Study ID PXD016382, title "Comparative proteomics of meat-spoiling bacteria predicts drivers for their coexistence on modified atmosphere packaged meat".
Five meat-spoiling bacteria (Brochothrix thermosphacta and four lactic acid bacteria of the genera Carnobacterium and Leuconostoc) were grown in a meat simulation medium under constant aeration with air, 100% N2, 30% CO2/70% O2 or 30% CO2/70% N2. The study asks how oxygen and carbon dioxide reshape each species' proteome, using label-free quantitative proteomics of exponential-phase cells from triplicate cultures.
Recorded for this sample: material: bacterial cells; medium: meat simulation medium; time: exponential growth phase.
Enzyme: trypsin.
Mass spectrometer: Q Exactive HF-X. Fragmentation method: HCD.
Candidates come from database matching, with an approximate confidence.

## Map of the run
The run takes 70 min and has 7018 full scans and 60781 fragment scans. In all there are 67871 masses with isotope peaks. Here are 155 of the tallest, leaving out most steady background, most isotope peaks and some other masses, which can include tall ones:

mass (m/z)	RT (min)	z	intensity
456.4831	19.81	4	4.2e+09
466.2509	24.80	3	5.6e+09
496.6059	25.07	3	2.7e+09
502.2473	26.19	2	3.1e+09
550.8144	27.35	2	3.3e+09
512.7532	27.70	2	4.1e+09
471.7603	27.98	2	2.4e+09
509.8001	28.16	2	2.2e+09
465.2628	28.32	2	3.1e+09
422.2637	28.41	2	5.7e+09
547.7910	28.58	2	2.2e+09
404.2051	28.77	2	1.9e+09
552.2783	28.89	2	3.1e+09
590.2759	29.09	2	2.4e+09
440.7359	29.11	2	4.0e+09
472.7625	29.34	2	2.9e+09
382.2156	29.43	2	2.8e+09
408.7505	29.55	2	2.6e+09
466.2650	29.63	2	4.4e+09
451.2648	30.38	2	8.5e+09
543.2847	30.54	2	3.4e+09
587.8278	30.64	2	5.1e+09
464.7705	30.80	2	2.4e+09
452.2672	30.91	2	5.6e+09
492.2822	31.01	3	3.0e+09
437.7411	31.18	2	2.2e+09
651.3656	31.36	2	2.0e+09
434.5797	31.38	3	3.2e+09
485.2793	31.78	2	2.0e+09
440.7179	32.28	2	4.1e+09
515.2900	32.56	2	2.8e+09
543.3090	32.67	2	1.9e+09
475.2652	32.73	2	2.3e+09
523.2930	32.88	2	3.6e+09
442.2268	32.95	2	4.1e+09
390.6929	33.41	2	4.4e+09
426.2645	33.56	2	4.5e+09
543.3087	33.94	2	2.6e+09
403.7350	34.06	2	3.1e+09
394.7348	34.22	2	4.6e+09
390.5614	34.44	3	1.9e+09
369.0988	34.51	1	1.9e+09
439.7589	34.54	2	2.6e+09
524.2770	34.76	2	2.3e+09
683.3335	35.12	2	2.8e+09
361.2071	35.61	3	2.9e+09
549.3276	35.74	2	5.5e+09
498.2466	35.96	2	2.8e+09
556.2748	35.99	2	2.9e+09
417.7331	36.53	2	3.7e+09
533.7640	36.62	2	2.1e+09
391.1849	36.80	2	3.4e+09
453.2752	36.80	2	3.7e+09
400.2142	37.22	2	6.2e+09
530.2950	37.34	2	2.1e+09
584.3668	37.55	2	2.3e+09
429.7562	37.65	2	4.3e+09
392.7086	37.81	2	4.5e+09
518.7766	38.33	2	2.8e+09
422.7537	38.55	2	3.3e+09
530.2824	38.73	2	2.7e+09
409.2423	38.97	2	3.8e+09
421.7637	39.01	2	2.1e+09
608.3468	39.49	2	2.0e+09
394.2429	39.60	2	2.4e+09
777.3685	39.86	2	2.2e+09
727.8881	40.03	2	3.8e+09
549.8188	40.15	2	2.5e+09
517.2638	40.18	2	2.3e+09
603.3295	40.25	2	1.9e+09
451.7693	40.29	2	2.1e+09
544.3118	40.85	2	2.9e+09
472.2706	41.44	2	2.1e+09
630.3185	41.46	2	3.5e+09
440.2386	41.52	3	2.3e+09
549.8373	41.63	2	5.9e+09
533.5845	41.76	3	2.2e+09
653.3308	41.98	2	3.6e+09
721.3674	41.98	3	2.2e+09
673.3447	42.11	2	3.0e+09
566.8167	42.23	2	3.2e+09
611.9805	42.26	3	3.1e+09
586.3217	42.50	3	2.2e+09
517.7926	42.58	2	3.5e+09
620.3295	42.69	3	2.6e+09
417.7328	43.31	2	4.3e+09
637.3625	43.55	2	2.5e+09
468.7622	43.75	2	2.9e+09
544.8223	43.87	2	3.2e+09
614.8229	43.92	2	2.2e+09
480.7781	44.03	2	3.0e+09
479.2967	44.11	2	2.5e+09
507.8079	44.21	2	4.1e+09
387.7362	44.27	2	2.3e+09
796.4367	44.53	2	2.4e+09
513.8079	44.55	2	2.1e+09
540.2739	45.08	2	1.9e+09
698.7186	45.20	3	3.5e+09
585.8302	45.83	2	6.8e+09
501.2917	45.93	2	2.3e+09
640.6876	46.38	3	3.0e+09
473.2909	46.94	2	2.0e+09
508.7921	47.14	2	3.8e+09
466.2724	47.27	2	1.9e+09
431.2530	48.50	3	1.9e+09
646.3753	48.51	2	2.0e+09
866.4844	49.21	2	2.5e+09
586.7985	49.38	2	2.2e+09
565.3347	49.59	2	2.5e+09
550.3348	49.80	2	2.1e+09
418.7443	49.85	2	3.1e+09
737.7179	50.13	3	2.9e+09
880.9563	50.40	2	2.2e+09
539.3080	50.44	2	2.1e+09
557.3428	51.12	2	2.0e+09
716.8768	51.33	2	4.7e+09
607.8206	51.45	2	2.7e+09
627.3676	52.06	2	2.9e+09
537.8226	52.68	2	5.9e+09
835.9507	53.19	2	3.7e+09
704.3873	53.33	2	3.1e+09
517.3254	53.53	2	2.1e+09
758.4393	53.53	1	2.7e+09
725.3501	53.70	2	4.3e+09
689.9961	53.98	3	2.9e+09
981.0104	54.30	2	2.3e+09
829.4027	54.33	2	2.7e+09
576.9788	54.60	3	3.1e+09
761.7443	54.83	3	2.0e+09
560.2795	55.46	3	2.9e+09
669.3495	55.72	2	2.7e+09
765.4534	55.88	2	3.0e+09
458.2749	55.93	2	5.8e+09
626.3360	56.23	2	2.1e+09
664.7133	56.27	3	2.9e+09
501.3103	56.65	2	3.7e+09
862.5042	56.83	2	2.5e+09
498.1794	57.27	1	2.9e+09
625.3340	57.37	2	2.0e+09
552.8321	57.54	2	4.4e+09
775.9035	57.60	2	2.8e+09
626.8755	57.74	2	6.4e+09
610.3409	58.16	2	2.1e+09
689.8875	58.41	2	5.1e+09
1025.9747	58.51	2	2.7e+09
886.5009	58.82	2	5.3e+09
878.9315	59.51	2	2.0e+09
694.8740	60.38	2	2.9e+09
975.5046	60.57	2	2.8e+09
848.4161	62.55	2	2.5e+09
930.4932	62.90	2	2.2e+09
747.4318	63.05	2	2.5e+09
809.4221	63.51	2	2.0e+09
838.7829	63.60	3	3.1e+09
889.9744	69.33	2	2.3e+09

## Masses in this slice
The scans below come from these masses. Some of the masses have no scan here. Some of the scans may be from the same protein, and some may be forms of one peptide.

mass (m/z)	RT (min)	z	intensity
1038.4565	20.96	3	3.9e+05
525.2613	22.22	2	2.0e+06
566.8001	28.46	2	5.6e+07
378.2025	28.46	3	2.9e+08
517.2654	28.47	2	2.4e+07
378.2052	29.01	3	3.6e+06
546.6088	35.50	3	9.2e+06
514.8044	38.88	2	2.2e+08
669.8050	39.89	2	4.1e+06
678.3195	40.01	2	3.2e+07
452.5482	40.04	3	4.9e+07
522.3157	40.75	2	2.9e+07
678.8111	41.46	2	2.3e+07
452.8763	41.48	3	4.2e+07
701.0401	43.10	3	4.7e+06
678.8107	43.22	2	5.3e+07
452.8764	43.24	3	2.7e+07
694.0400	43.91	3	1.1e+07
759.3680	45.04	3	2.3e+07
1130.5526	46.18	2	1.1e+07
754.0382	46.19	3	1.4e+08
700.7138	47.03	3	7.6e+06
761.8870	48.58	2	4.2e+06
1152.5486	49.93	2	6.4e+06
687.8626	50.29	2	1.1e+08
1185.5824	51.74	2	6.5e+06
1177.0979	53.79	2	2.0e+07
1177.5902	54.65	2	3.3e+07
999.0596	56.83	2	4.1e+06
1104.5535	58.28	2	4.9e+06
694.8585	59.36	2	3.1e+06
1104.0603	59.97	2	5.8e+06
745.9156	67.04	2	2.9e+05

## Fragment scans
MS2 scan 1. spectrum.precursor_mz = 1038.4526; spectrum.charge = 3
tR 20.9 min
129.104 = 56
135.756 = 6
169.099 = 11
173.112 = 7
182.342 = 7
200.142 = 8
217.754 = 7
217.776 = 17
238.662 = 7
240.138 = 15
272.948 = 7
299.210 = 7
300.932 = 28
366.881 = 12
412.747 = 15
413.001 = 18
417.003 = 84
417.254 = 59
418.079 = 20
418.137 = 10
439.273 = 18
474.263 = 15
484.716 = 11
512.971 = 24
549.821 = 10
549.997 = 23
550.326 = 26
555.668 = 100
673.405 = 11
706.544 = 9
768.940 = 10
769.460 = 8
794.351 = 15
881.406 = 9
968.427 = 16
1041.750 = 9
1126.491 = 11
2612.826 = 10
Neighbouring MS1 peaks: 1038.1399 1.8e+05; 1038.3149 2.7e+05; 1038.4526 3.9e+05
Best match: unidentified

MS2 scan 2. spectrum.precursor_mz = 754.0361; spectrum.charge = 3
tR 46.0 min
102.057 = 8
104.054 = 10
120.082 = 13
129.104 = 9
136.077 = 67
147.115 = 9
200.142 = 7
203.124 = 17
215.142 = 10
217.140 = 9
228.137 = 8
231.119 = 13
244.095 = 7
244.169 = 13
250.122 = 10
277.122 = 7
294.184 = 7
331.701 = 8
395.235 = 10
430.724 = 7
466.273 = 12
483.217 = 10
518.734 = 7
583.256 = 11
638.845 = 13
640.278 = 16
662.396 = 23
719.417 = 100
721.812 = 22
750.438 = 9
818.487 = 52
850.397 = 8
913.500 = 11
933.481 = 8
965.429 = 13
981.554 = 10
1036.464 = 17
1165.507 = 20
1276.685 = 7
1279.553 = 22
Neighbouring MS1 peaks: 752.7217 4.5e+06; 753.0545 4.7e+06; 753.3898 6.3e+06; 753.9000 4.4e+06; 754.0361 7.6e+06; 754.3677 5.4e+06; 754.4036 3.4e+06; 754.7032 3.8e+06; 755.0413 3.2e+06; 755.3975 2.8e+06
Best match: MIDHPQQDAENYVGPVATFK, near certain
Protein: Peptidyl-prolyl cis-trans isomerase (KII88_01565, A0AB35FX28)
Interpreted peaks: y1 at 147.115 | y2 at 294.184 | y3 at 395.235 | y4 at 466.273 | y6 at 662.396 | y6^2 at 331.701 | y7 at 719.417 | y8 at 818.487 | y9 at 981.554 | b7 at 850.397 | b8 at 965.429 | b8^2 at 483.217 | b9 at 1036.464 | b9^2 at 518.734 | b10 at 1165.507 | b10^2 at 583.256 | b11 at 1279.553 | b11^2 at 640.278 | b12^2 at 721.812 | y1-H2O at 129.104 | a2 at 217.140 | int(QD) at 244.095 | imm(E) at 102.057 | imm(M) at 104.054 | imm(F) at 120.082 | imm(Y) at 136.077

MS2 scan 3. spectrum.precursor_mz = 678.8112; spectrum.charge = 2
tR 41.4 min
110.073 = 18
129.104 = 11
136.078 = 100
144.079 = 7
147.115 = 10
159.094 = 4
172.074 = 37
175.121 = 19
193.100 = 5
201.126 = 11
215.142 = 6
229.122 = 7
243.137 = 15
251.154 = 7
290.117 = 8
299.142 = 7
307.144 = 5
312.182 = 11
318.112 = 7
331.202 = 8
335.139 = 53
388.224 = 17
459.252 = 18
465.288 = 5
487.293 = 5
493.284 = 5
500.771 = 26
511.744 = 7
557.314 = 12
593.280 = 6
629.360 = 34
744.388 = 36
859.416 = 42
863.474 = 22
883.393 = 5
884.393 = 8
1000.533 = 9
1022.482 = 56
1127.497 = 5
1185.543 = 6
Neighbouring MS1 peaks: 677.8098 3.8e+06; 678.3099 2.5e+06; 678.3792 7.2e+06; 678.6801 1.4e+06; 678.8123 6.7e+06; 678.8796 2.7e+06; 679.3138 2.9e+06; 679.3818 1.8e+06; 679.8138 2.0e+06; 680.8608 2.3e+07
Best match: NGYYDN(deam)GIFHR, near certain
Protein: Peptidyl-prolyl cis-trans isomerase (KII88_01565, A0AB35FX28)
Interpreted peaks: y1 at 175.121 | y2 at 312.182 | y3 at 459.252 | y5 at 629.360 | y6 at 744.388 | y7 at 859.416 | y8 at 1022.482 | y8^2 at 511.744 | y9 at 1185.543 | y9^2 at 593.280 | b2 at 172.074 | b3 at 335.139 | b3-NH3 at 318.112 | a2 at 144.079 | a3 at 307.144 | imm(H) at 110.073 | imm(Y) at 136.078

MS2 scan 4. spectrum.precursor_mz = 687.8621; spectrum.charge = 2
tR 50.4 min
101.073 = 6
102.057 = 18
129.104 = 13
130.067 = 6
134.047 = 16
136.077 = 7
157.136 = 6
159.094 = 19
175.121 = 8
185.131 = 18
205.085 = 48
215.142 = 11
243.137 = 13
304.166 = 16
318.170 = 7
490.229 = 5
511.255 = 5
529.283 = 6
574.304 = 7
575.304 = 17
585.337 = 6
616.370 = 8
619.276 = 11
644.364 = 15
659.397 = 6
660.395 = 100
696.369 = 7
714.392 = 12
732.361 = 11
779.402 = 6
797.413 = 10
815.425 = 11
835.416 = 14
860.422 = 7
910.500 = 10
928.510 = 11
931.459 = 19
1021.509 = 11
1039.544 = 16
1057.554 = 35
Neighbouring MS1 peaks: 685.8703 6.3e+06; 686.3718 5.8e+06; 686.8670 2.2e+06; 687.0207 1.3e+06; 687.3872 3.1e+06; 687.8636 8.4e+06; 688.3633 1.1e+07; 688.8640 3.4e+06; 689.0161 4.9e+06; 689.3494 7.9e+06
Best match: EDVKIETIEIAD, very likely
Protein: Peptidyl-prolyl cis-trans isomerase (KII88_01565, A0AB35FX28)
Interpreted peaks: y1 at 134.047 | y2 at 205.085 | y3 at 318.170 | b5 at 585.337 | b7 at 815.425 | b8 at 928.510 | b9 at 1057.554 | b9^2 at 529.283 | b6-H2O at 696.369 | b7-H2O at 797.413 | b8-H2O at 910.500 | b9-H2O at 1039.544 | a1 at 102.057

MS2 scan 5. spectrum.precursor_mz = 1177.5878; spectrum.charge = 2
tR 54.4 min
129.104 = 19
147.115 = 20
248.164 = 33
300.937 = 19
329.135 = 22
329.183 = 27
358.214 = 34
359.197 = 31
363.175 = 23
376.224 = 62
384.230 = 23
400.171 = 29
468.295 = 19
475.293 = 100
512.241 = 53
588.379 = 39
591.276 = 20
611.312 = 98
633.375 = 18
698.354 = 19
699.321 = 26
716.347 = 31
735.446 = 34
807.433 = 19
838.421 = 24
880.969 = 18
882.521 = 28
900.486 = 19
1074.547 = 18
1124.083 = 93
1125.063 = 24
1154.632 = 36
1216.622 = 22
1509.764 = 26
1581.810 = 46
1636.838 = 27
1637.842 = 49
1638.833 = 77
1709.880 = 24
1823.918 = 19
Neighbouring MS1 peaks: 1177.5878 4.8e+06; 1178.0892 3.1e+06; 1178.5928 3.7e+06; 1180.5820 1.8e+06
Best match: GALSMANAGPNTN(deam)GSQFFIVQTK, very likely; else GALSMANAGPN(deam)TNGSQFFIVQTK, long shot
Protein: Peptidyl-prolyl cis-trans isomerase (KII88_01565, A0AB35FX28)
Interpreted peaks under the best match: y1 at 147.115 | y2 at 248.164 | y3 at 376.224 | y4 at 475.293 | y5 at 588.379 | y6 at 735.446 | y7 at 882.521 | y10 at 1154.632 | y14 at 1581.810 | y15 at 1638.833 | y16 at 1709.880 | y17 at 1823.918 | b4 at 329.183 | b8 at 716.347 | y1-H2O at 129.104 | y3-H2O at 358.214 | y3-NH3 at 359.197 | b8-NH3 at 699.321

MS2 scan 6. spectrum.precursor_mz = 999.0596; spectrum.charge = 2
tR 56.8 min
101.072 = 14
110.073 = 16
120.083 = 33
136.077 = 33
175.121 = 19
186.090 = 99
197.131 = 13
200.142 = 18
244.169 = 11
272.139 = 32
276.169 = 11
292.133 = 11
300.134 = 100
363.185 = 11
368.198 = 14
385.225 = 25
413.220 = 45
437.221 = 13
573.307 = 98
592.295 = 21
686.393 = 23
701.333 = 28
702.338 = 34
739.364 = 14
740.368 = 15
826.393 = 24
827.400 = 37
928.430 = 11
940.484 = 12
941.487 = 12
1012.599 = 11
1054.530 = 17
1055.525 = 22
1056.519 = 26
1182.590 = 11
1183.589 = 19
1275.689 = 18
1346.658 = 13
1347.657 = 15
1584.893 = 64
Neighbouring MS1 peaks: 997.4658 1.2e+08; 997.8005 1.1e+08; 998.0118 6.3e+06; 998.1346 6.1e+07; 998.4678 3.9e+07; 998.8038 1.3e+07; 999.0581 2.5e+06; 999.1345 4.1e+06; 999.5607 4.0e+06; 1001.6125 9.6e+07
Best match: NANIPVITFNQVLPSNQK, very likely
Protein: Zinc ABC transporter substrate-binding protein (KII88_09515, A0AB35G1I2)
Interpreted peaks: y5 at 573.307 | y6 at 686.393 | y11 at 1275.689 | y14 at 1584.893 | b2 at 186.090 | b3 at 300.134 | b4 at 413.220 | a3 at 272.139 | a4 at 385.225 | int(PV) at 197.131 | imm(Q) at 101.072 | imm(F) at 120.083

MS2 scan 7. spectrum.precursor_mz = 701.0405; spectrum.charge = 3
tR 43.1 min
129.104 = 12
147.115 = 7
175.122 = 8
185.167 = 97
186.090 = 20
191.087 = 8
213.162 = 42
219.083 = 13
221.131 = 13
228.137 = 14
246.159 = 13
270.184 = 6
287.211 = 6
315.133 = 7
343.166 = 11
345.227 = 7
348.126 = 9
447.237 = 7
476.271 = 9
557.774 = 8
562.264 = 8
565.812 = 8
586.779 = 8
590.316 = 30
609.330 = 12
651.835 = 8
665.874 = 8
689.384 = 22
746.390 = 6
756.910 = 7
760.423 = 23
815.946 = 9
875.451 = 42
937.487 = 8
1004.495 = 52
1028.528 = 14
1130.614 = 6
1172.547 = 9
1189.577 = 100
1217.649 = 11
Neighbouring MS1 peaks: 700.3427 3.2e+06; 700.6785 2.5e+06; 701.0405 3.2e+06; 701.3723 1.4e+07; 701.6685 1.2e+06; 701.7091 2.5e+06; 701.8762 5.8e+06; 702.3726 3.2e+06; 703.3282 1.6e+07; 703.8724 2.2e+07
Best match: LNDQTQALSN(deam)GIEALKQEK, likely
Protein: Zinc ABC transporter substrate-binding protein (KII88_09515, A0AB35G1I2), if the peptide is right
Interpreted peaks: y1 at 147.115 | y10 at 1130.614 | y10^2 at 565.812 | y11 at 1217.649 | y11^2 at 609.330 | y12^2 at 665.874 | y15^2 at 815.946 | y17^2 at 937.487 | b2 at 228.137 | b3 at 343.166 | y1-H2O at 129.104 | y14-NH3^2 at 756.910

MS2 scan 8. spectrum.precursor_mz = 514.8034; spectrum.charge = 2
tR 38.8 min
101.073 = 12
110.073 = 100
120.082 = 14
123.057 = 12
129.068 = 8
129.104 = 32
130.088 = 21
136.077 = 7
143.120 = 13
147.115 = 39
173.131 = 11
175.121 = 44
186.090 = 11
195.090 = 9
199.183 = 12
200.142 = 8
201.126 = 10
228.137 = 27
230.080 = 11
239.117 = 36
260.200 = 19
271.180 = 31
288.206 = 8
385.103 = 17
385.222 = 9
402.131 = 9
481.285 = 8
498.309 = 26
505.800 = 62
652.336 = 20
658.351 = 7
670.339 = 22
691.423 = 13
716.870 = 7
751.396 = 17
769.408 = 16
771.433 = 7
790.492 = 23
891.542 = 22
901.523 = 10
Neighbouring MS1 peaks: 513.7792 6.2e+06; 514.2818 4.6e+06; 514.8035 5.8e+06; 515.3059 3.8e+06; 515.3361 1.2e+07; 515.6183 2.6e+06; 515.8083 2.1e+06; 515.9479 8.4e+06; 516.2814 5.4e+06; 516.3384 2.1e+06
Best match: HTVFGQVIK, near certain
Protein: Peptidyl-prolyl cis-trans isomerase (KII88_01565, A0AB35FX28)
Interpreted peaks: y1 at 147.115 | y2 at 260.200 | y6 at 691.423 | y7 at 790.492 | y8 at 891.542 | b2 at 239.117 | b6 at 670.339 | b7 at 769.408 | y1-H2O at 129.104 | y1-NH3 at 130.088 | b7-H2O at 751.396 | precursor-H2O^2 at 505.800 | int(TV-CO) at 173.131 | int(GQ) at 186.090 | int(QV-CO) at 200.142 | int(TV) at 201.126 | int(QV) at 228.137 | imm(Q) at 101.073 | imm(H) at 110.073 | imm(F) at 120.082

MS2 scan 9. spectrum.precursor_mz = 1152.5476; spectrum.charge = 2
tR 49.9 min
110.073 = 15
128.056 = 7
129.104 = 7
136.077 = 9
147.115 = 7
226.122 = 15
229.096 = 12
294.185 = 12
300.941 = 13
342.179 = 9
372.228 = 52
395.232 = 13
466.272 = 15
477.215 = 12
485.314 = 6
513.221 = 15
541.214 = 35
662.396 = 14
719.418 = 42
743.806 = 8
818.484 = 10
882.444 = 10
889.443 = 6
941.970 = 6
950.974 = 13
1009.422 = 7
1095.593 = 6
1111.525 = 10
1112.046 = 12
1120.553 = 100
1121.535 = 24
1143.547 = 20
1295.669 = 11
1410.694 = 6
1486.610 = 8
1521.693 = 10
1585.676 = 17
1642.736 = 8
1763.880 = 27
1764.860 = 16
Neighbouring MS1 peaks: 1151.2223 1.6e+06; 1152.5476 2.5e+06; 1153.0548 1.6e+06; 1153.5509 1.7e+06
Compared with scan 2, the neutral mass is about 43.99 Da heavier. Recurring here: scan 2's y1, y2, y3, y4, y6, y7 and y8. Shifted by that mass, divided by the ion's charge: that scan's b8 to 1009.422, b12^2 to 743.806.
Best match: (fo)-M(ox)IDHPQQDAENYVGPVATFK, likely
Protein: Peptidyl-prolyl cis-trans isomerase (KII88_01565, A0AB35FX28), if the peptide is right
Interpreted peaks: y1 at 147.115 | y2 at 294.185 | y3 at 395.232 | y4 at 466.272 | y6 at 662.396 | y7 at 719.418 | y8 at 818.484 | y10 at 1095.593 | y12 at 1295.669 | y13 at 1410.694 | y16 at 1763.880 | y16^2 at 882.444 | y17^2 at 950.974 | b4 at 541.214 | b8 at 1009.422 | b12 at 1486.610 | b12^2 at 743.806 | b13 at 1585.676 | y1-H2O at 129.104 | y17-H2O^2 at 941.970 | b4-CH4SO at 477.215 | a4 at 513.221 | precursor-CH4SO^2 at 1120.553 | precursor-H2O^2 at 1143.547 | int(PQ) at 226.122 | imm(H) at 110.073 | imm(Y) at 136.077

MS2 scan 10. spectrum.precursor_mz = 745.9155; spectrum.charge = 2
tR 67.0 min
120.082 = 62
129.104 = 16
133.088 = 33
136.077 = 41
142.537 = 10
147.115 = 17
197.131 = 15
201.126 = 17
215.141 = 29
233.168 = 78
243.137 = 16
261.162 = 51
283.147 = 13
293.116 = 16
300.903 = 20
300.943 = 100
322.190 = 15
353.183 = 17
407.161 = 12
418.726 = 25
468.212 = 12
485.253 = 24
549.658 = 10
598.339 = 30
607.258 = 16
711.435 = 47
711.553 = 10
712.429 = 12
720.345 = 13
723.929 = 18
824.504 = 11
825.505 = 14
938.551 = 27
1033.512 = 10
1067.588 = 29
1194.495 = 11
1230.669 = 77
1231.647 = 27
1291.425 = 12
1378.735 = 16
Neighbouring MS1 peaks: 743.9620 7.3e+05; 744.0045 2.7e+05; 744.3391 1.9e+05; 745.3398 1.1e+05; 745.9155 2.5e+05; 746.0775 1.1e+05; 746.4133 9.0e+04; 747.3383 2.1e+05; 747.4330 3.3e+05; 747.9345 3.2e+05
Best match: IFYENLLLYFR, near certain
Protein: Integral membrane protein (KII88_08525, A0AB35G158)
Interpreted peaks: y2 at 322.190 | y3 at 485.253 | y4 at 598.339 | y5 at 711.435 | y6 at 824.504 | y7 at 938.551 | y8 at 1067.588 | y9 at 1230.669 | b2 at 261.162 | a2 at 233.168 | int(YE) at 293.116 | int(YEN) at 407.161 | imm(F) at 120.082 | imm(Y) at 136.077

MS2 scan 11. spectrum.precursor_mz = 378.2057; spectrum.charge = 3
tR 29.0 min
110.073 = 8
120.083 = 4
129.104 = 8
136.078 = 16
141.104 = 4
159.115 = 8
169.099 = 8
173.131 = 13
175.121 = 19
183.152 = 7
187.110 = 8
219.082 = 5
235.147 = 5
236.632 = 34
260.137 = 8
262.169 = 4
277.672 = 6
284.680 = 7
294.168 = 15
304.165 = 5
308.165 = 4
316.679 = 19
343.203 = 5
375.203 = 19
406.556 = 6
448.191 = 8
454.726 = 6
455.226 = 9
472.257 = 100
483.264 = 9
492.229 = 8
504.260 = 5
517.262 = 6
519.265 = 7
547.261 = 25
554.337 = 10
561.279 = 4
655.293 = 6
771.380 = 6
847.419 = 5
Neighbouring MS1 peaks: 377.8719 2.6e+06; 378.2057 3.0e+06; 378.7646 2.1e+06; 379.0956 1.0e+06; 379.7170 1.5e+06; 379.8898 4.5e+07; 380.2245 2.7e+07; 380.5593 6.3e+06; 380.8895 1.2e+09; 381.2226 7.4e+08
Best match: GM(ox)KDVLPAER with an M+1 precursor, very likely
Protein: Phenylalanine--tRNA ligase alpha subunit (pheS, A0AB35FXA9)
Interpreted peaks: y1 at 175.121 | y2 at 304.165 | y3 at 375.203 | y4 at 472.257 | y4^2 at 236.632 | b4 at 448.191 | b5 at 547.261 | y4-NH3 at 455.226 | b5-CH4SO at 483.264 | a5 at 519.265 | int(PA-CO) at 141.104 | int(PA) at 169.099 | int(KDV) at 343.203

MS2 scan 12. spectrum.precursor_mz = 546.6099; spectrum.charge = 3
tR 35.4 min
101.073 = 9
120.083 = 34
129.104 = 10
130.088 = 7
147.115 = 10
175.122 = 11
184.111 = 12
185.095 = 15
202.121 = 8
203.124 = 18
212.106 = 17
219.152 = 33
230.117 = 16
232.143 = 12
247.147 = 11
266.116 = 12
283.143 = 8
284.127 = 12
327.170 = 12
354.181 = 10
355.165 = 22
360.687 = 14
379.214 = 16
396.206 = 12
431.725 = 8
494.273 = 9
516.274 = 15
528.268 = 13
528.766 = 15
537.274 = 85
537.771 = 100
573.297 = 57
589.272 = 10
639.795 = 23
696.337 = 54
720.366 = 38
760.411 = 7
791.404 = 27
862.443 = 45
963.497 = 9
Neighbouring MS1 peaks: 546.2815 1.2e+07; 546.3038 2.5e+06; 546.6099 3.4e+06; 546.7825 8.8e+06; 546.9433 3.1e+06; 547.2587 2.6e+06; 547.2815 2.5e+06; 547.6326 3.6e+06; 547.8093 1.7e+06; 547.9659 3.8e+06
Best match: FVLTASQDQSDRDR, very likely
Protein: Zinc ABC transporter substrate-binding protein (KII88_09515, A0AB35G1I2)
Interpreted peaks: y1 at 175.122 | y10^2 at 589.272 | y11^2 at 639.795 | y12^2 at 696.337 | b2 at 247.147 | b8 at 862.443 | a2 at 219.152 | imm(Q) at 101.073 | imm(F) at 120.083
Likely interfering peptide: QTAAFGHFGR [z=2] - b2 at 230.117 | y2 at 232.143 | y3 at 379.214 | y4 at 516.274 | y5 at 573.297 | y6 at 720.366 | y7 at 791.404 | y9 at 963.497

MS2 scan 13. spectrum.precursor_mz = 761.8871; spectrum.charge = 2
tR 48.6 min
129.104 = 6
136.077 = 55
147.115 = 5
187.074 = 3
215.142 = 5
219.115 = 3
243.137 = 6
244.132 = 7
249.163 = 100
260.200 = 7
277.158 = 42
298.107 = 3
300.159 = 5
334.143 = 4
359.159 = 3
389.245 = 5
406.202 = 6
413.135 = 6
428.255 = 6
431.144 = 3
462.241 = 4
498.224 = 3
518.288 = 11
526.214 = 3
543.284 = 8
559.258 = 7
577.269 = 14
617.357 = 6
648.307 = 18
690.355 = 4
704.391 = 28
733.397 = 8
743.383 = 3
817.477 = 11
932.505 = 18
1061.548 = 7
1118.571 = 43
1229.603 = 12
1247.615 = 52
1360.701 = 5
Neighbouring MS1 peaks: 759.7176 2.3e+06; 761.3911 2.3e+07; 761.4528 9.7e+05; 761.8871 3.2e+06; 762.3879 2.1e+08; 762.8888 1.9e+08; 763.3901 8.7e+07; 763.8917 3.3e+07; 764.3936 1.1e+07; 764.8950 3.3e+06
Best match: no confident match

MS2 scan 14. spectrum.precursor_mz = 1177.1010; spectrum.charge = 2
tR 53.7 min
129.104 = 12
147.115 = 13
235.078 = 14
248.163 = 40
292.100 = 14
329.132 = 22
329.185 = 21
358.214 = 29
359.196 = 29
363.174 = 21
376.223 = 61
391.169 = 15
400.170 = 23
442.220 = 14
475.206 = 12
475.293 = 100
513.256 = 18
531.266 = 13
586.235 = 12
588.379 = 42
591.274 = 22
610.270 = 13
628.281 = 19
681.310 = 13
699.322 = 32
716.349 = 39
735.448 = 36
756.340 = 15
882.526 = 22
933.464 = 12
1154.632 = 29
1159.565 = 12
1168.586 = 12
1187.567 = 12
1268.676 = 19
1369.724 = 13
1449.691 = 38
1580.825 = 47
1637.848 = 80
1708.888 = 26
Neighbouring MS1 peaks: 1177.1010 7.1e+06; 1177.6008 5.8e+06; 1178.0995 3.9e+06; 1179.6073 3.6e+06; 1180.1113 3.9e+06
Against scan 5, this peptide measures about 0.97 Da lighter. The peaks in common include that scan's y1, y2, y3, y4, y5, y6, y7 and y10. Shifted by that mass: that scan's y14 to 1580.825, y15 to 1637.848, y16 to 1708.888.
Best match: GALSMANAGPNTNGSQFFIVQTK, near certain
Protein: Peptidyl-prolyl cis-trans isomerase (KII88_01565, A0AB35FX28)
Interpreted peaks: y1 at 147.115 | y2 at 248.163 | y3 at 376.223 | y4 at 475.293 | y5 at 588.379 | y6 at 735.448 | y7 at 882.526 | y10 at 1154.632 | y11 at 1268.676 | y12 at 1369.724 | y14 at 1580.825 | y15 at 1637.848 | y16 at 1708.888 | b4 at 329.185 | b6 at 531.266 | b8 at 716.349 | y1-H2O at 129.104 | y3-H2O at 358.214 | y3-NH3 at 359.196 | b5-H2O at 442.220 | b6-H2O at 513.256 | b7-NH3 at 628.281 | b8-NH3 at 699.322 | b9-NH3 at 756.340 | precursor-NH3^2 at 1168.586

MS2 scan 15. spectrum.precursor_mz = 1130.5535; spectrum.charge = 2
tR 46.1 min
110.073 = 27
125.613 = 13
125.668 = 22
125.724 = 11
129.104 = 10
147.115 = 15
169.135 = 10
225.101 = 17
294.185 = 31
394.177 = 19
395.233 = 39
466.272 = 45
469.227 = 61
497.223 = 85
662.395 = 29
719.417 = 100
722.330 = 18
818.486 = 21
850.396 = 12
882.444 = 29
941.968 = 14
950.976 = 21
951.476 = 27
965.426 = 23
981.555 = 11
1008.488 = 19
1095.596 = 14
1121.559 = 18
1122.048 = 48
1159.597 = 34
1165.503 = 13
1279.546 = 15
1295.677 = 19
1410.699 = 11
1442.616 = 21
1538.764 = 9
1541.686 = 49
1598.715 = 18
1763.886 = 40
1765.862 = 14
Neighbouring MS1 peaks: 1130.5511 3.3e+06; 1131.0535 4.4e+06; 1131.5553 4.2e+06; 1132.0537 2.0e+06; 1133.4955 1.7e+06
The same neutral mass as scan 2, in a different charge state and at about the same time. Recurring here: scan 2's y1, y2, y3, y4, y6, y7, y8 and y9.
Best match: MIDHPQQDAENYVGPVATFK, near certain
Protein: Peptidyl-prolyl cis-trans isomerase (KII88_01565, A0AB35FX28)
Interpreted peaks: y1 at 147.115 | y2 at 294.185 | y3 at 395.233 | y4 at 466.272 | y6 at 662.395 | y7 at 719.417 | y8 at 818.486 | y9 at 981.555 | y10 at 1095.596 | y12 at 1295.677 | y13 at 1410.699 | y14 at 1538.764 | y16 at 1763.886 | y16^2 at 882.444 | y17^2 at 950.976 | y18^2 at 1008.488 | b4 at 497.223 | b7 at 850.396 | b8 at 965.426 | b10 at 1165.503 | b11 at 1279.546 | b12 at 1442.616 | b13 at 1541.686 | b14 at 1598.715 | y1-H2O at 129.104 | y17-H2O^2 at 941.968 | a4 at 469.227 | precursor-NH3^2 at 1122.048 | imm(H) at 110.073 | y17^2 iso1 at 951.476

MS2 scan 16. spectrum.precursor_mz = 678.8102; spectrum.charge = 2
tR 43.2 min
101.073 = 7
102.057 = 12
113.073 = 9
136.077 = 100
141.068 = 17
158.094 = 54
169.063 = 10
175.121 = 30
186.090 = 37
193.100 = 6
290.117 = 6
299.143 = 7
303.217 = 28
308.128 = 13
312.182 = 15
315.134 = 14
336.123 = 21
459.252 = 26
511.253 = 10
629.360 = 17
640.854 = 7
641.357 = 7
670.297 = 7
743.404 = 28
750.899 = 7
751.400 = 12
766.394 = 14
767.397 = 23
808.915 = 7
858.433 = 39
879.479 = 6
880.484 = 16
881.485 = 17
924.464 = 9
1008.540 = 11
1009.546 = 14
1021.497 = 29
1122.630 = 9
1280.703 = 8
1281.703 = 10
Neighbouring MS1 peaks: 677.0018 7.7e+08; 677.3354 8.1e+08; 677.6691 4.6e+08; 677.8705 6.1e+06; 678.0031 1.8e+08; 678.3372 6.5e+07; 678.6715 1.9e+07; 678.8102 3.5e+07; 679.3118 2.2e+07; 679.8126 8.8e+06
Same precursor as scan 3, but 2 min later. A modification may sit on another residue here, which would move the fragments between the two sites. The peaks in common include scan 3's y1, y2, y3 and y5.
Best match: N(deam)GYYDNGIFHR, very likely
Protein: Peptidyl-prolyl cis-trans isomerase (KII88_01565, A0AB35FX28)
Interpreted peaks: y1 at 175.121 | y2 at 312.182 | y3 at 459.252 | y5 at 629.360 | y6 at 743.404 | y7 at 858.433 | y8 at 1021.497 | y8^2 at 511.253 | b3 at 336.123 | y1-NH3 at 158.094 | a3 at 308.128 | precursor-NH3^2 at 670.297 | imm(Y) at 136.077

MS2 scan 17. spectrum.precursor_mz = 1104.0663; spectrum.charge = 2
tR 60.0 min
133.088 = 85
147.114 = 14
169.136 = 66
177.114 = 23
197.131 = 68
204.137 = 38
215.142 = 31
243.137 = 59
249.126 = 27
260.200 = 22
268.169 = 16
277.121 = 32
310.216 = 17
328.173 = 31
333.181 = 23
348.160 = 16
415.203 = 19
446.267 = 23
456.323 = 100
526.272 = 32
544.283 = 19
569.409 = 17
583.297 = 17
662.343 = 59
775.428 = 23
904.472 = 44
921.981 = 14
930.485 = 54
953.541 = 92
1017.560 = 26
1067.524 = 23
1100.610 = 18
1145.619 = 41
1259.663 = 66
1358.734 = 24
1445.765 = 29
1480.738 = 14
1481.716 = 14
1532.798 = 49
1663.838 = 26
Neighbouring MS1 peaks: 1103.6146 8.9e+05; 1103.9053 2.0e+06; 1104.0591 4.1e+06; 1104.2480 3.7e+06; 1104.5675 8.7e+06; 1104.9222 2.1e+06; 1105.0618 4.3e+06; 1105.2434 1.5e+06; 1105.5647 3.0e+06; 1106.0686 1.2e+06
Best match: EFAPVM(ox)SSVNGAIEIAELEGK, very likely
Protein: Uncharacterized protein (KII88_01590, A0AB35FXC0)
Interpreted peaks: y1 at 147.114 | y2 at 204.137 | y3 at 333.181 | y4 at 446.267 | y16 at 1663.838 | y18^2 at 930.485 | b2 at 277.121 | b3 at 348.160 | b5 at 544.283 | b5-H2O at 526.272 | a2 at 249.126 | int(APV) at 268.169 | int(APVM(ox)) at 415.203

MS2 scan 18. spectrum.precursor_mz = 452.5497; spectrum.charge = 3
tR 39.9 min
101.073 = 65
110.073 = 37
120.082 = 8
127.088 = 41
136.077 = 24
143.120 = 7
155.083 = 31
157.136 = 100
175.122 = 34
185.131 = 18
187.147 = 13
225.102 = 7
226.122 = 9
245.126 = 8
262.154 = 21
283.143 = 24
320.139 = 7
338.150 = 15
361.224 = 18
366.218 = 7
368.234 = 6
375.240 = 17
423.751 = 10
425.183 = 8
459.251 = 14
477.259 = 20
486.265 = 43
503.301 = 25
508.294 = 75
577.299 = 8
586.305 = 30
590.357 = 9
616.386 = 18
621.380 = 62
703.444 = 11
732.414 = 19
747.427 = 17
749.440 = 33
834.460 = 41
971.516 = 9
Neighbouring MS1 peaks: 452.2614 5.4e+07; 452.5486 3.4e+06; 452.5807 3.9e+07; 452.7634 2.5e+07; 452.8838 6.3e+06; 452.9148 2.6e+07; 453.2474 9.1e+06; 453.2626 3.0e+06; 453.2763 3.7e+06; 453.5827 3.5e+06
Best match: NGYYDNGIFHR, toss-up
Protein: Peptidyl-prolyl cis-trans isomerase (KII88_01565, A0AB35FX28), if the peptide is right
Interpreted peaks: y1 at 175.122 | y3 at 459.251 | imm(H) at 110.073 | imm(F) at 120.082 | imm(Y) at 136.077

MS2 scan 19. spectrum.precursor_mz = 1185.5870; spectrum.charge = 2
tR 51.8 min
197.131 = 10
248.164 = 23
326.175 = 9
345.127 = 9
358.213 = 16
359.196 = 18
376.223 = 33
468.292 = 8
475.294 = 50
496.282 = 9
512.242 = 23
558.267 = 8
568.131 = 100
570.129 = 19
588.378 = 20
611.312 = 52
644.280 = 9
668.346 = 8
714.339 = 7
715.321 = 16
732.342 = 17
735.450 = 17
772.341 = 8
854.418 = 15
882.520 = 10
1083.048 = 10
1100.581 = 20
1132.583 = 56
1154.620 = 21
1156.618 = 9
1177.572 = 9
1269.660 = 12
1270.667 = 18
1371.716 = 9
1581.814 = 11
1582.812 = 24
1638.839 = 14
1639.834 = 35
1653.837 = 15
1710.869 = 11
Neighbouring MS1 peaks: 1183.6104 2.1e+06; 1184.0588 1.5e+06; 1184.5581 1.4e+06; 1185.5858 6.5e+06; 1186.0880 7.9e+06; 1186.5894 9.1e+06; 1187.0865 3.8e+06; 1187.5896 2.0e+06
Compared with scan 5, the neutral mass is about 16.00 Da heavier. The peaks in common include scan 5's y2, y3, y4, y5, y6, y7, y14 and y15. Shifted by that mass: scan 5's b8 to 732.342.
Best match: GALSM(ox)ANAGPNTN(deam)GSQFFIVQTK, very likely
Protein: Peptidyl-prolyl cis-trans isomerase (KII88_01565, A0AB35FX28)
Interpreted peaks: y2 at 248.164 | y3 at 376.223 | y4 at 475.294 | y5 at 588.378 | y6 at 735.450 | y7 at 882.520 | y11 at 1269.660 | y14 at 1581.814 | y15 at 1638.839 | b8 at 732.342 | y3-H2O at 358.213 | y3-NH3 at 359.196 | b7-NH3 at 644.280 | b8-CH4SO at 668.346 | b8-H2O at 714.339 | b8-NH3 at 715.321 | b9-NH3 at 772.341 | y11 iso1 at 1270.667

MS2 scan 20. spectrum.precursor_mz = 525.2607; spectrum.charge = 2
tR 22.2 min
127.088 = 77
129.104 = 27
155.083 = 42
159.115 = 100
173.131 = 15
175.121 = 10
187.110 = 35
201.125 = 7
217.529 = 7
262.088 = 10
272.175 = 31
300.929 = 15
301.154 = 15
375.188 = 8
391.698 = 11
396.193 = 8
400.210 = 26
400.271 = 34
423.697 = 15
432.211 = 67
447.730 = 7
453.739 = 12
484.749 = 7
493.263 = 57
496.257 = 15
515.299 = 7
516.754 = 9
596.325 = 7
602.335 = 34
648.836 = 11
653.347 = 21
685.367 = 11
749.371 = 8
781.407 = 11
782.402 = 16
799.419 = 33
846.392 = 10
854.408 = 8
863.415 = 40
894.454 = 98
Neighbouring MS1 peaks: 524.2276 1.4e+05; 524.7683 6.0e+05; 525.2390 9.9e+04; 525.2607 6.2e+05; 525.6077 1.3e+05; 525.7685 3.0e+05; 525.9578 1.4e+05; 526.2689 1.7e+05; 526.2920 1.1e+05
Best match: SVNM(ox)SDKPR, near certain
Protein: Peptidyl-prolyl cis-trans isomerase (KII88_01565, A0AB35FX28)
Interpreted peaks: y1 at 175.121 | y2 at 272.175 | y3 at 400.271 | y4 at 515.299 | y5 at 602.335 | y6 at 749.371 | y6^2 at 375.188 | y7 at 863.415 | y7^2 at 432.211 | b2 at 187.110 | b3 at 301.154 | y6-CH4SO at 685.367 | y7-CH4SO at 799.419 | y7-NH3 at 846.392 | y7-CH4SO^2 at 400.210 | y7-NH3^2 at 423.697 | a2 at 159.115 | precursor-CH4SO^2 at 493.263 | precursor-NH3^2 at 516.754 | int(NM(ox)) at 262.088

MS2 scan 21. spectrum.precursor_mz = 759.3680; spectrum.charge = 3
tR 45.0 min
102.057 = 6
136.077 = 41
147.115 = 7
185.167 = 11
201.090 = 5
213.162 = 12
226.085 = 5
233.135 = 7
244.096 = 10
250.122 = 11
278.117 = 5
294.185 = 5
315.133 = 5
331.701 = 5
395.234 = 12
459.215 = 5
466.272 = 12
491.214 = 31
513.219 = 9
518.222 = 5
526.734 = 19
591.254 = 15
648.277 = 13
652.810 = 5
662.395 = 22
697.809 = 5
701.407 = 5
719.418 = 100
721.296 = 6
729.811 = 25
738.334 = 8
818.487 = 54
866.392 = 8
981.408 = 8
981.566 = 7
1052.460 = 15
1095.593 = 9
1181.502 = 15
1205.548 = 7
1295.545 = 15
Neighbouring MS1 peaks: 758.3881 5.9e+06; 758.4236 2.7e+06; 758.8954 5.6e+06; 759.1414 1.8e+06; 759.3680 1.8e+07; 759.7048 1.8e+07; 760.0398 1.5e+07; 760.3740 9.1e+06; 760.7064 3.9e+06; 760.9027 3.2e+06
Against scan 15, this peptide measures about 15.99 Da heavier. Recurring here: scan 15's y1, y2, y3, y4, y6, y7, y8 and y10. Shifted by that mass: that scan's b4 to 513.219, b7 to 866.392, b10 to 1181.502, b11 to 1295.545.
Best match: M(ox)IDHPQQDAENYVGPVATFK, near certain
Protein: Peptidyl-prolyl cis-trans isomerase (KII88_01565, A0AB35FX28)
Interpreted peaks: y1 at 147.115 | y2 at 294.185 | y3 at 395.234 | y4 at 466.272 | y6 at 662.395 | y6^2 at 331.701 | y7 at 719.418 | y8 at 818.487 | y10 at 1095.593 | b4 at 513.219 | b6 at 738.334 | b7 at 866.392 | b8^2 at 491.214 | b9 at 1052.460 | b9^2 at 526.734 | b10 at 1181.502 | b10^2 at 591.254 | b11 at 1295.545 | b11^2 at 648.277 | b12^2 at 729.811 | y7-H2O at 701.407 | b9-NH3^2 at 518.222 | a2 at 233.135 | int(AE) at 201.090 | int(QD) at 244.096 | int(NY-CO) at 250.122 | int(NY) at 278.117 | int(QDA) at 315.133 | imm(E) at 102.057 | imm(Y) at 136.077

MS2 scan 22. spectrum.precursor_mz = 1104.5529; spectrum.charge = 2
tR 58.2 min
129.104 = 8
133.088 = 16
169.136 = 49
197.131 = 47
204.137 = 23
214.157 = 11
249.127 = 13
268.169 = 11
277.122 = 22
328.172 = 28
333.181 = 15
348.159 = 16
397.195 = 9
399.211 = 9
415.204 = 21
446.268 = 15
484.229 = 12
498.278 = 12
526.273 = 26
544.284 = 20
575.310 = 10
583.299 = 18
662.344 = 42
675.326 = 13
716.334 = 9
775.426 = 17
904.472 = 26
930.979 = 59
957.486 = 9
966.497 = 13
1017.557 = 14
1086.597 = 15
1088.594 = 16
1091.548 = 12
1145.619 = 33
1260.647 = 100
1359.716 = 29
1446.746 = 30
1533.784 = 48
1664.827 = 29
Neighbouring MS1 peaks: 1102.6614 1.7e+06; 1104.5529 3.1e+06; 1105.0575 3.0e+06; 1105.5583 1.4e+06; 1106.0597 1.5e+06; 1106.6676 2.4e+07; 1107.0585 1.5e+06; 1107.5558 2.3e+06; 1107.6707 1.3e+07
Against scan 17, this peptide measures about 0.97 Da heavier. Shared peaks include that scan's b2, b3, b5, y2, y3 and y4. Shifted by that mass, divided by the ion's charge: that scan's y16 to 1664.827, y18^2 to 930.979.
Best match: EFAPVM(ox)SSVN(deam)GAIEIAELEGK, likely
Protein: Uncharacterized protein (KII88_01590, A0AB35FXC0), if the peptide is right
Interpreted peaks: y2 at 204.137 | y3 at 333.181 | y4 at 446.268 | y5 at 575.310 | y16 at 1664.827 | y18^2 at 930.979 | y19^2 at 966.497 | b2 at 277.122 | b3 at 348.159 | b5 at 544.284 | y1-H2O at 129.104 | y19-H2O^2 at 957.486 | b5-H2O at 526.273 | a2 at 249.127 | int(APV) at 268.169 | int(APVM(ox)) at 415.204

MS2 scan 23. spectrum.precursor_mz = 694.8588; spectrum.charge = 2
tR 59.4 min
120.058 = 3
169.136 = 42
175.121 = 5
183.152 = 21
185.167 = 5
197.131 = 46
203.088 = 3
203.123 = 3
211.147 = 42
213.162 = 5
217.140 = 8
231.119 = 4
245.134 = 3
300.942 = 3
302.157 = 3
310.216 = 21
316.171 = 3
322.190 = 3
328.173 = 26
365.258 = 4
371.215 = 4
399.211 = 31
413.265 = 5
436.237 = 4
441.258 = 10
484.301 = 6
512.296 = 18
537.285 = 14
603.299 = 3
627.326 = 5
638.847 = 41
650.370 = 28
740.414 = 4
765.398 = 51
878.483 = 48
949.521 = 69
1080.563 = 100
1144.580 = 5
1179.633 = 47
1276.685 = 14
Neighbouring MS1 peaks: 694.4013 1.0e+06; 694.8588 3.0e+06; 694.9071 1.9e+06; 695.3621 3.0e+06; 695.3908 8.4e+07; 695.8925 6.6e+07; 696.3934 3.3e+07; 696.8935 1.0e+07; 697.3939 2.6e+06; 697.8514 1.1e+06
Best match: MIADELLAEMPR, very likely
Protein: Integral membrane protein (KII88_08525, A0AB35G158)
Interpreted peaks: y1 at 175.121 | y5 at 603.299 | y10 at 1144.580 | b2 at 245.134 | b3 at 316.171 | a2 at 217.140
Likely interfering peptide: IPVMAIDITNFR [z=2] - b2 at 211.147 | b3 at 310.216 | y2 at 322.190 | y3 at 436.237 | b4 at 441.258 | b5 at 512.296 | y4 at 537.285 | y5 at 650.370 | b7 at 740.414 | y6 at 765.398 | y7 at 878.483 | y8 at 949.521 | y9 at 1080.563 | y10 at 1179.633 | y11 at 1276.685

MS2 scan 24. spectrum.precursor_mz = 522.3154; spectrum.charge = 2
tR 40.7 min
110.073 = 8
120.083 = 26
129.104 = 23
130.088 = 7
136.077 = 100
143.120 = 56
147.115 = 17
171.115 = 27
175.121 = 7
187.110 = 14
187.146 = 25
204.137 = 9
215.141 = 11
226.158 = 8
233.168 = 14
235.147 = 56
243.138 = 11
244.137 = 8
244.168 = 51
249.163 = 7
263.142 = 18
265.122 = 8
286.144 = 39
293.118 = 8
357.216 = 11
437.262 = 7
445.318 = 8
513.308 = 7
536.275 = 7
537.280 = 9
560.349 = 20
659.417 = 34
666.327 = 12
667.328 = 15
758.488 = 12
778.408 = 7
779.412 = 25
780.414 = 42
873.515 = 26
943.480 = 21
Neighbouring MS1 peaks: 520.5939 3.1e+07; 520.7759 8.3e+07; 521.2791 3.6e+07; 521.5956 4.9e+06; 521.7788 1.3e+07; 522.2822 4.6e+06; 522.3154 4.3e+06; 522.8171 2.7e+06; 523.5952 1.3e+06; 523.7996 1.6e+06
Best match: GLDVVDKIGK, near certain
Protein: Peptidyl-prolyl cis-trans isomerase (KII88_01565, A0AB35FX28)
Interpreted peaks: y1 at 147.115 | y2 at 204.137 | y4 at 445.318 | y5 at 560.349 | y6 at 659.417 | y7 at 758.488 | y8 at 873.515 | y8^2 at 437.262 | b2 at 171.115 | b3 at 286.144 | y1-H2O at 129.104 | y1-NH3 at 130.088 | y2-NH3 at 187.110 | a2 at 143.120 | precursor-H2O^2 at 513.308 | int(DKI) at 357.216

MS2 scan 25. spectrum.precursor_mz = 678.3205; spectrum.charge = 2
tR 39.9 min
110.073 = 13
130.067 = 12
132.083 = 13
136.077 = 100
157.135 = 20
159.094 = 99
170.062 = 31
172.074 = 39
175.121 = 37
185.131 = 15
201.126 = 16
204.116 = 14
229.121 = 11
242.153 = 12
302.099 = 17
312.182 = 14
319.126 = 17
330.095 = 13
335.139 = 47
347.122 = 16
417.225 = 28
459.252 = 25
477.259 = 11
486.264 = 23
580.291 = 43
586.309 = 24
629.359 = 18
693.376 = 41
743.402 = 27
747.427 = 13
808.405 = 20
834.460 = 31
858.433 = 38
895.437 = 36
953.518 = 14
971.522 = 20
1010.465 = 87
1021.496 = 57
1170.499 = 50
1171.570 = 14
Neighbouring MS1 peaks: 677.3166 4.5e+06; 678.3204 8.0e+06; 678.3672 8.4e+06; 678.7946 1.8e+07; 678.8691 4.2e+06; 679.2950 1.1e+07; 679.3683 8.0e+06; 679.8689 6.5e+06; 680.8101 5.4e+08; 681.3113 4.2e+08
Against scan 16, the neutral mass is about 0.98 Da lighter. Shared peaks include that scan's y1, y2, y3, y5, y6, y7 and y8. Shifted by that mass: scan 16's b3 to 335.139.
Best match: NGYYDNGIFHR, near certain
Protein: Peptidyl-prolyl cis-trans isomerase (KII88_01565, A0AB35FX28)
Interpreted peaks: y1 at 175.121 | y2 at 312.182 | y3 at 459.252 | y5 at 629.359 | y6 at 743.402 | y7 at 858.433 | y8 at 1021.496 | b2 at 172.074 | b3 at 335.139 | imm(H) at 110.073 | imm(Y) at 136.077

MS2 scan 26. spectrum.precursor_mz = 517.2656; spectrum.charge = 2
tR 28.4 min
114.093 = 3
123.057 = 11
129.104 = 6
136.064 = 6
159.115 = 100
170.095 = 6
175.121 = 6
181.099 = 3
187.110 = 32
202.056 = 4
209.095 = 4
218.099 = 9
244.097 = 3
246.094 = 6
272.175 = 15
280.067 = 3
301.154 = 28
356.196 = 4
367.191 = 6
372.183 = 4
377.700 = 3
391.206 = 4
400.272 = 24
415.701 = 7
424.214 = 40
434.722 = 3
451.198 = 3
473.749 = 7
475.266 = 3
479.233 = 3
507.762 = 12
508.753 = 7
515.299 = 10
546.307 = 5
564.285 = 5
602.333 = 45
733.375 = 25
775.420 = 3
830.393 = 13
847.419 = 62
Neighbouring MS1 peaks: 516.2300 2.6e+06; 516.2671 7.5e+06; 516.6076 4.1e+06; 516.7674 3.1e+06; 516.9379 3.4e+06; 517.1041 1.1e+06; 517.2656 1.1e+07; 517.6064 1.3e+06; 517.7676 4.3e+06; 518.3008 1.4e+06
Compared with scan 20, the neutral mass is about 15.99 Da lighter. The peaks in common include that scan's b2, b3, y1, y2, y3, y4 and y5. Moved by the same mass, divided by the ion's charge: scan 20's y6 to 733.375, y6^2 to 367.191, y7 to 847.419, y7^2 to 424.214.
Best match: SVNMSDKPR, near certain
Protein: Peptidyl-prolyl cis-trans isomerase (KII88_01565, A0AB35FX28)
Interpreted peaks: y1 at 175.121 | y2 at 272.175 | y3 at 400.272 | y4 at 515.299 | y5 at 602.333 | y6 at 733.375 | y6^2 at 367.191 | y7 at 847.419 | y7^2 at 424.214 | y8^2 at 473.749 | b2 at 187.110 | b3 at 301.154 | y7-NH3 at 830.393 | y7-NH3^2 at 415.701 | a2 at 159.115 | precursor-NH3^2 at 508.753 | int(NM-CO) at 218.099 | int(NM) at 246.094

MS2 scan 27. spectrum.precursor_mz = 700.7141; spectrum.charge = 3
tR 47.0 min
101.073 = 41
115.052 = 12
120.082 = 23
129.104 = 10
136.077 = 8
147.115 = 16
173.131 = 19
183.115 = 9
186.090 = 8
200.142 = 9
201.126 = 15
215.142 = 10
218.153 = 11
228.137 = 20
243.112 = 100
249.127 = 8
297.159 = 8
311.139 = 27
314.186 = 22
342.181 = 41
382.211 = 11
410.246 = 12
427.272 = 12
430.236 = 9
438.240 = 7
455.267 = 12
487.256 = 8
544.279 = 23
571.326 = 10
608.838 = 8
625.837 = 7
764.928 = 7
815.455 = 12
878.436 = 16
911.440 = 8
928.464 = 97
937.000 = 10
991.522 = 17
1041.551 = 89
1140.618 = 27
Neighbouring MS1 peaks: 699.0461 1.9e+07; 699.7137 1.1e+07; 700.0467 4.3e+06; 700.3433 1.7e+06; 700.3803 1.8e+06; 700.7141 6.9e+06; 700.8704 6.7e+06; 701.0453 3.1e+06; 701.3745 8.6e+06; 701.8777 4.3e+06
Best match: LNDQTQALSNGIEALKQEK, very likely
Protein: Zinc ABC transporter substrate-binding protein (KII88_09515, A0AB35G1I2)
Interpreted peaks: y1 at 147.115 | y11^2 at 608.838 | y14^2 at 764.928 | y15^2 at 815.455 | y17^2 at 937.000 | b2 at 228.137 | y1-H2O at 129.104 | a2 at 200.142 | imm(Q) at 101.073

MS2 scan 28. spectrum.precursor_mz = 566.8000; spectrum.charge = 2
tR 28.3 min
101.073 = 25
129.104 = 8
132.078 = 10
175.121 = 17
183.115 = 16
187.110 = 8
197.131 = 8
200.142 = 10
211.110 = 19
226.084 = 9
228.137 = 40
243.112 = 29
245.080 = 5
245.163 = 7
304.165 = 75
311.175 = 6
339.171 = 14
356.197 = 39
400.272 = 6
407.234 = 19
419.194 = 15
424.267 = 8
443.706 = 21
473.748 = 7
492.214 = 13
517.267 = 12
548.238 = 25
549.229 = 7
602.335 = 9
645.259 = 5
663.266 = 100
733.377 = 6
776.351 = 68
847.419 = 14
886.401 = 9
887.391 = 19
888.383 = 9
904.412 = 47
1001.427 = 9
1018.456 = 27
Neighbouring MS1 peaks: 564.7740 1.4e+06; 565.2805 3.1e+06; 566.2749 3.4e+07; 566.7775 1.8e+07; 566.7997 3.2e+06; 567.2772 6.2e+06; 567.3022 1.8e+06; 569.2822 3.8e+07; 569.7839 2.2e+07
Compared with scan 26, the neutral mass is about 99.07 Da heavier. The two peak together, so the shorter may have broken off the longer in the ion source. Shared peaks include that scan's y1, y3, y5, y6, y7 and y8^2.
Best match: VSVNMSDKPR, very likely
Protein: Peptidyl-prolyl cis-trans isomerase (KII88_01565, A0AB35FX28)
Interpreted peaks: y1 at 175.121 | y3 at 400.272 | y5 at 602.335 | y6 at 733.377 | y7 at 847.419 | y8^2 at 473.748 | y9^2 at 517.267 | b2 at 187.110
Likely interfering peptide: INQIDEDER [z=2] - b2 at 228.137 | y2 at 304.165 | b3 at 356.197 | y3 at 419.194 | y4 at 548.238 | y5 at 663.266 | y6 at 776.351 | y7 at 904.412 | y8 at 1018.456

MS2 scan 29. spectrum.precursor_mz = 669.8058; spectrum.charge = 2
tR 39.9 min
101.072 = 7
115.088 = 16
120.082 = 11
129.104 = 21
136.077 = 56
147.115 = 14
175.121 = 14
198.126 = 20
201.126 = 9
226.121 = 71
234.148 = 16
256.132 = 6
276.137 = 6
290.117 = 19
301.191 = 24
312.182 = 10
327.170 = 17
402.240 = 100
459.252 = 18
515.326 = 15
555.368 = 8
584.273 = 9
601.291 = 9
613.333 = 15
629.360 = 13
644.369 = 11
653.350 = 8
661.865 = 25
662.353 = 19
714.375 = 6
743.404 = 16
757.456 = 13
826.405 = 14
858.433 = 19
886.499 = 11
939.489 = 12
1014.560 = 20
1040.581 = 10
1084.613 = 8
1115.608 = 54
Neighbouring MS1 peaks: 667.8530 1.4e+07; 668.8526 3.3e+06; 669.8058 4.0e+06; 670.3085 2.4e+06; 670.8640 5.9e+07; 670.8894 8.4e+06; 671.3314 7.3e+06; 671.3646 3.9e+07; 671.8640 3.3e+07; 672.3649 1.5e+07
Best match: N(-nh3)GYYDNGIFHR, toss-up
Protein: Peptidyl-prolyl cis-trans isomerase (KII88_01565, A0AB35FX28), if the peptide is right
Interpreted peaks: y1 at 175.121 | y2 at 312.182 | y3 at 459.252 | y5 at 629.360 | y6 at 743.404 | y7 at 858.433 | y9-NH3^2 at 584.273 | a3 at 290.117 | imm(F) at 120.082 | imm(Y) at 136.077

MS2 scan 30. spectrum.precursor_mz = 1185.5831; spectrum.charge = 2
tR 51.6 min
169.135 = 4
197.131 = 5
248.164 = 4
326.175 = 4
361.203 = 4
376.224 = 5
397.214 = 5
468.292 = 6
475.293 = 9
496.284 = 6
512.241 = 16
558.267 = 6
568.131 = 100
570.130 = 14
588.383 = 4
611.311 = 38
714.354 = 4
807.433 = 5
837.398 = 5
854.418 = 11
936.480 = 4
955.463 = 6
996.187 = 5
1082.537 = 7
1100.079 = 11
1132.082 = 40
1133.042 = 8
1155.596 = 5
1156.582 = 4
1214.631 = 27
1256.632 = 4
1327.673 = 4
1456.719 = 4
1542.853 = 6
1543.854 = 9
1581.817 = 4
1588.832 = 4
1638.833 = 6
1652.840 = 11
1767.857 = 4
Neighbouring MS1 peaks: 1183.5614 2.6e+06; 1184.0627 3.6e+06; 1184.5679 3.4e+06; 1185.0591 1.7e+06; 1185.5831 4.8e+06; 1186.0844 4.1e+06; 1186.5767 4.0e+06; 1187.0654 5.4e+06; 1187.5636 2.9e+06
The same precursor as scan 19 and at about the same time. Shared peaks include that scan's y2, y3, y4, y5, y14 and y15.
Best match: GALSM(ox)ANAGPNTN(deam)GSQFFIVQTK, likely; else GALSM(ox)ANAGPN(deam)TNGSQFFIVQTK, long shot
Protein: Peptidyl-prolyl cis-trans isomerase (KII88_01565, A0AB35FX28)
Interpreted peaks under the best match: y2 at 248.164 | y3 at 376.224 | y4 at 475.293 | y5 at 588.383 | y14 at 1581.817 | y15 at 1638.833

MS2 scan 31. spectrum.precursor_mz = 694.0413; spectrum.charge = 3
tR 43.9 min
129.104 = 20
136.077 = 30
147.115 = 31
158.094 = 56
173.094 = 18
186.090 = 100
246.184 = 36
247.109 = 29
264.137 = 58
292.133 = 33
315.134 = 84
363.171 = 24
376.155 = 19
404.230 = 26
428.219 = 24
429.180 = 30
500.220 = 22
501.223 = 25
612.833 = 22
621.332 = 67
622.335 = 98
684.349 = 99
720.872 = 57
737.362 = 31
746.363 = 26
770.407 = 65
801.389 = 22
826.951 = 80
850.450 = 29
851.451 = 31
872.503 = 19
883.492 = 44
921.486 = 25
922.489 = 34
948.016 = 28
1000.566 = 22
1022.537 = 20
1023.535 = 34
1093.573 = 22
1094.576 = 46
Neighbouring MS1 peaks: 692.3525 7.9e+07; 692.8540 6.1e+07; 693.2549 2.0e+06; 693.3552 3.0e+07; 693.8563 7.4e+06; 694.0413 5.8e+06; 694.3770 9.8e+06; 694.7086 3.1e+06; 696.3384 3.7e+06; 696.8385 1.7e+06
Best match: NAEILVTDSHQNQLLTQR, near certain
Protein: Zinc ABC transporter substrate-binding protein (KII88_09515, A0AB35G1I2)
Interpreted peaks: y3 at 404.230 | y7 at 872.503 | y8 at 1000.566 | y10^2 at 612.833 | y12^2 at 720.872 | y13^2 at 770.407 | y14^2 at 826.951 | y15^2 at 883.492 | y16^2 at 948.016 | b2 at 186.090 | b3 at 315.134 | b4 at 428.219 | a2 at 158.094

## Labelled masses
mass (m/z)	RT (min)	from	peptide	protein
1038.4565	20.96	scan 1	no label	-
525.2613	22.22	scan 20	SVNM(ox)SDKPR	Peptidyl-prolyl cis-trans isomerase (A0AB35FX28)
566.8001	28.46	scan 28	VSVNMSDKPR	Peptidyl-prolyl cis-trans isomerase (A0AB35FX28)
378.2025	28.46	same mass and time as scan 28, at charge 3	VSVNMSDKPR	Peptidyl-prolyl cis-trans isomerase (A0AB35FX28)
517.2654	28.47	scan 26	SVNMSDKPR	Peptidyl-prolyl cis-trans isomerase (A0AB35FX28)
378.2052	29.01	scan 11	GM(ox)KDVLPAER with an M+1 precursor	pheS
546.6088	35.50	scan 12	FVLTASQDQSDRDR	Zinc ABC transporter substrate-binding protein (A0AB35G1I2)
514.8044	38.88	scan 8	HTVFGQVIK	Peptidyl-prolyl cis-trans isomerase (A0AB35FX28)
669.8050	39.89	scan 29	N(-nh3)GYYDNGIFHR (only a guess)	Peptidyl-prolyl cis-trans isomerase (A0AB35FX28), if the peptide is right
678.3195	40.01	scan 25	NGYYDNGIFHR	Peptidyl-prolyl cis-trans isomerase (A0AB35FX28)
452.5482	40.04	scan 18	NGYYDNGIFHR (uncertain)	Peptidyl-prolyl cis-trans isomerase (A0AB35FX28), if the peptide is right
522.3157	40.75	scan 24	GLDVVDKIGK	Peptidyl-prolyl cis-trans isomerase (A0AB35FX28)
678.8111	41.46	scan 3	NGYYDN(deam)GIFHR	Peptidyl-prolyl cis-trans isomerase (A0AB35FX28)
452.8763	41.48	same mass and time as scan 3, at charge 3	NGYYDN(deam)GIFHR	Peptidyl-prolyl cis-trans isomerase (A0AB35FX28)
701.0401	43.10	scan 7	LNDQTQALSN(deam)GIEALKQEK (uncertain)	Zinc ABC transporter substrate-binding protein (A0AB35G1I2), if the peptide is right
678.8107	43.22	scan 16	N(deam)GYYDNGIFHR	Peptidyl-prolyl cis-trans isomerase (A0AB35FX28)
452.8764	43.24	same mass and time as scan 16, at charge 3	N(deam)GYYDNGIFHR	Peptidyl-prolyl cis-trans isomerase (A0AB35FX28)
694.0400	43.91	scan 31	NAEILVTDSHQNQLLTQR	Zinc ABC transporter substrate-binding protein (A0AB35G1I2)
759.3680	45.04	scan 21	M(ox)IDHPQQDAENYVGPVATFK	Peptidyl-prolyl cis-trans isomerase (A0AB35FX28)
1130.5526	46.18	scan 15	MIDHPQQDAENYVGPVATFK	Peptidyl-prolyl cis-trans isomerase (A0AB35FX28)
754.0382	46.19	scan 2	MIDHPQQDAENYVGPVATFK	Peptidyl-prolyl cis-trans isomerase (A0AB35FX28)
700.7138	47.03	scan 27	LNDQTQALSNGIEALKQEK	Zinc ABC transporter substrate-binding protein (A0AB35G1I2)
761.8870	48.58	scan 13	no label	-
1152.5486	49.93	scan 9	(fo)-M(ox)IDHPQQDAENYVGPVATFK (uncertain)	Peptidyl-prolyl cis-trans isomerase (A0AB35FX28), if the peptide is right
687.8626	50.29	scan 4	EDVKIETIEIAD	Peptidyl-prolyl cis-trans isomerase (A0AB35FX28)
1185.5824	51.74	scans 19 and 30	GALSM(ox)ANAGPNTN(deam)GSQFFIVQTK	Peptidyl-prolyl cis-trans isomerase (A0AB35FX28)
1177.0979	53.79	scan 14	GALSMANAGPNTNGSQFFIVQTK	Peptidyl-prolyl cis-trans isomerase (A0AB35FX28)
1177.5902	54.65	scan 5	GALSMANAGPNTN(deam)GSQFFIVQTK (site uncertain)	Peptidyl-prolyl cis-trans isomerase (A0AB35FX28)
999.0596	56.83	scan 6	NANIPVITFNQVLPSNQK	Zinc ABC transporter substrate-binding protein (A0AB35G1I2)
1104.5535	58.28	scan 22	EFAPVM(ox)SSVN(deam)GAIEIAELEGK (uncertain)	Uncharacterized protein (A0AB35FXC0), if the peptide is right
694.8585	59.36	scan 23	MIADELLAEMPR	Integral membrane protein (A0AB35G158)
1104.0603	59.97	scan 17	EFAPVM(ox)SSVNGAIEIAELEGK	Uncharacterized protein (A0AB35FXC0)
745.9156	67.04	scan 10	IFYENLLLYFR	Integral membrane protein (A0AB35G158)

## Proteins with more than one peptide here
- Scans 2, 3, 4, 5, 8, 14, 15, 16, 19, 20, 21, 24, 25, 26, 28 and 30: 8 peptides of Peptidyl-prolyl cis-trans isomerase (KII88_01565, A0AB35FX28). These scans cover residues 1-20, 48-58, 98-120 and 129-169 of its 169 residues. Scans 9, 18 and 29 may belong here too.
- Scans 6, 12, 27 and 31: 4 peptides of Zinc ABC transporter substrate-binding protein (KII88_09515, A0AB35G1I2). These scans cover residues 79-96, 156-174, 223-236 and 244-261 of its 284 residues. Scan 7 may belong here too.
- Scans 10 and 23: 2 peptides of Integral membrane protein (KII88_08525, A0AB35G158). These scans cover residues 23-33 and 75-86 of its 282 residues.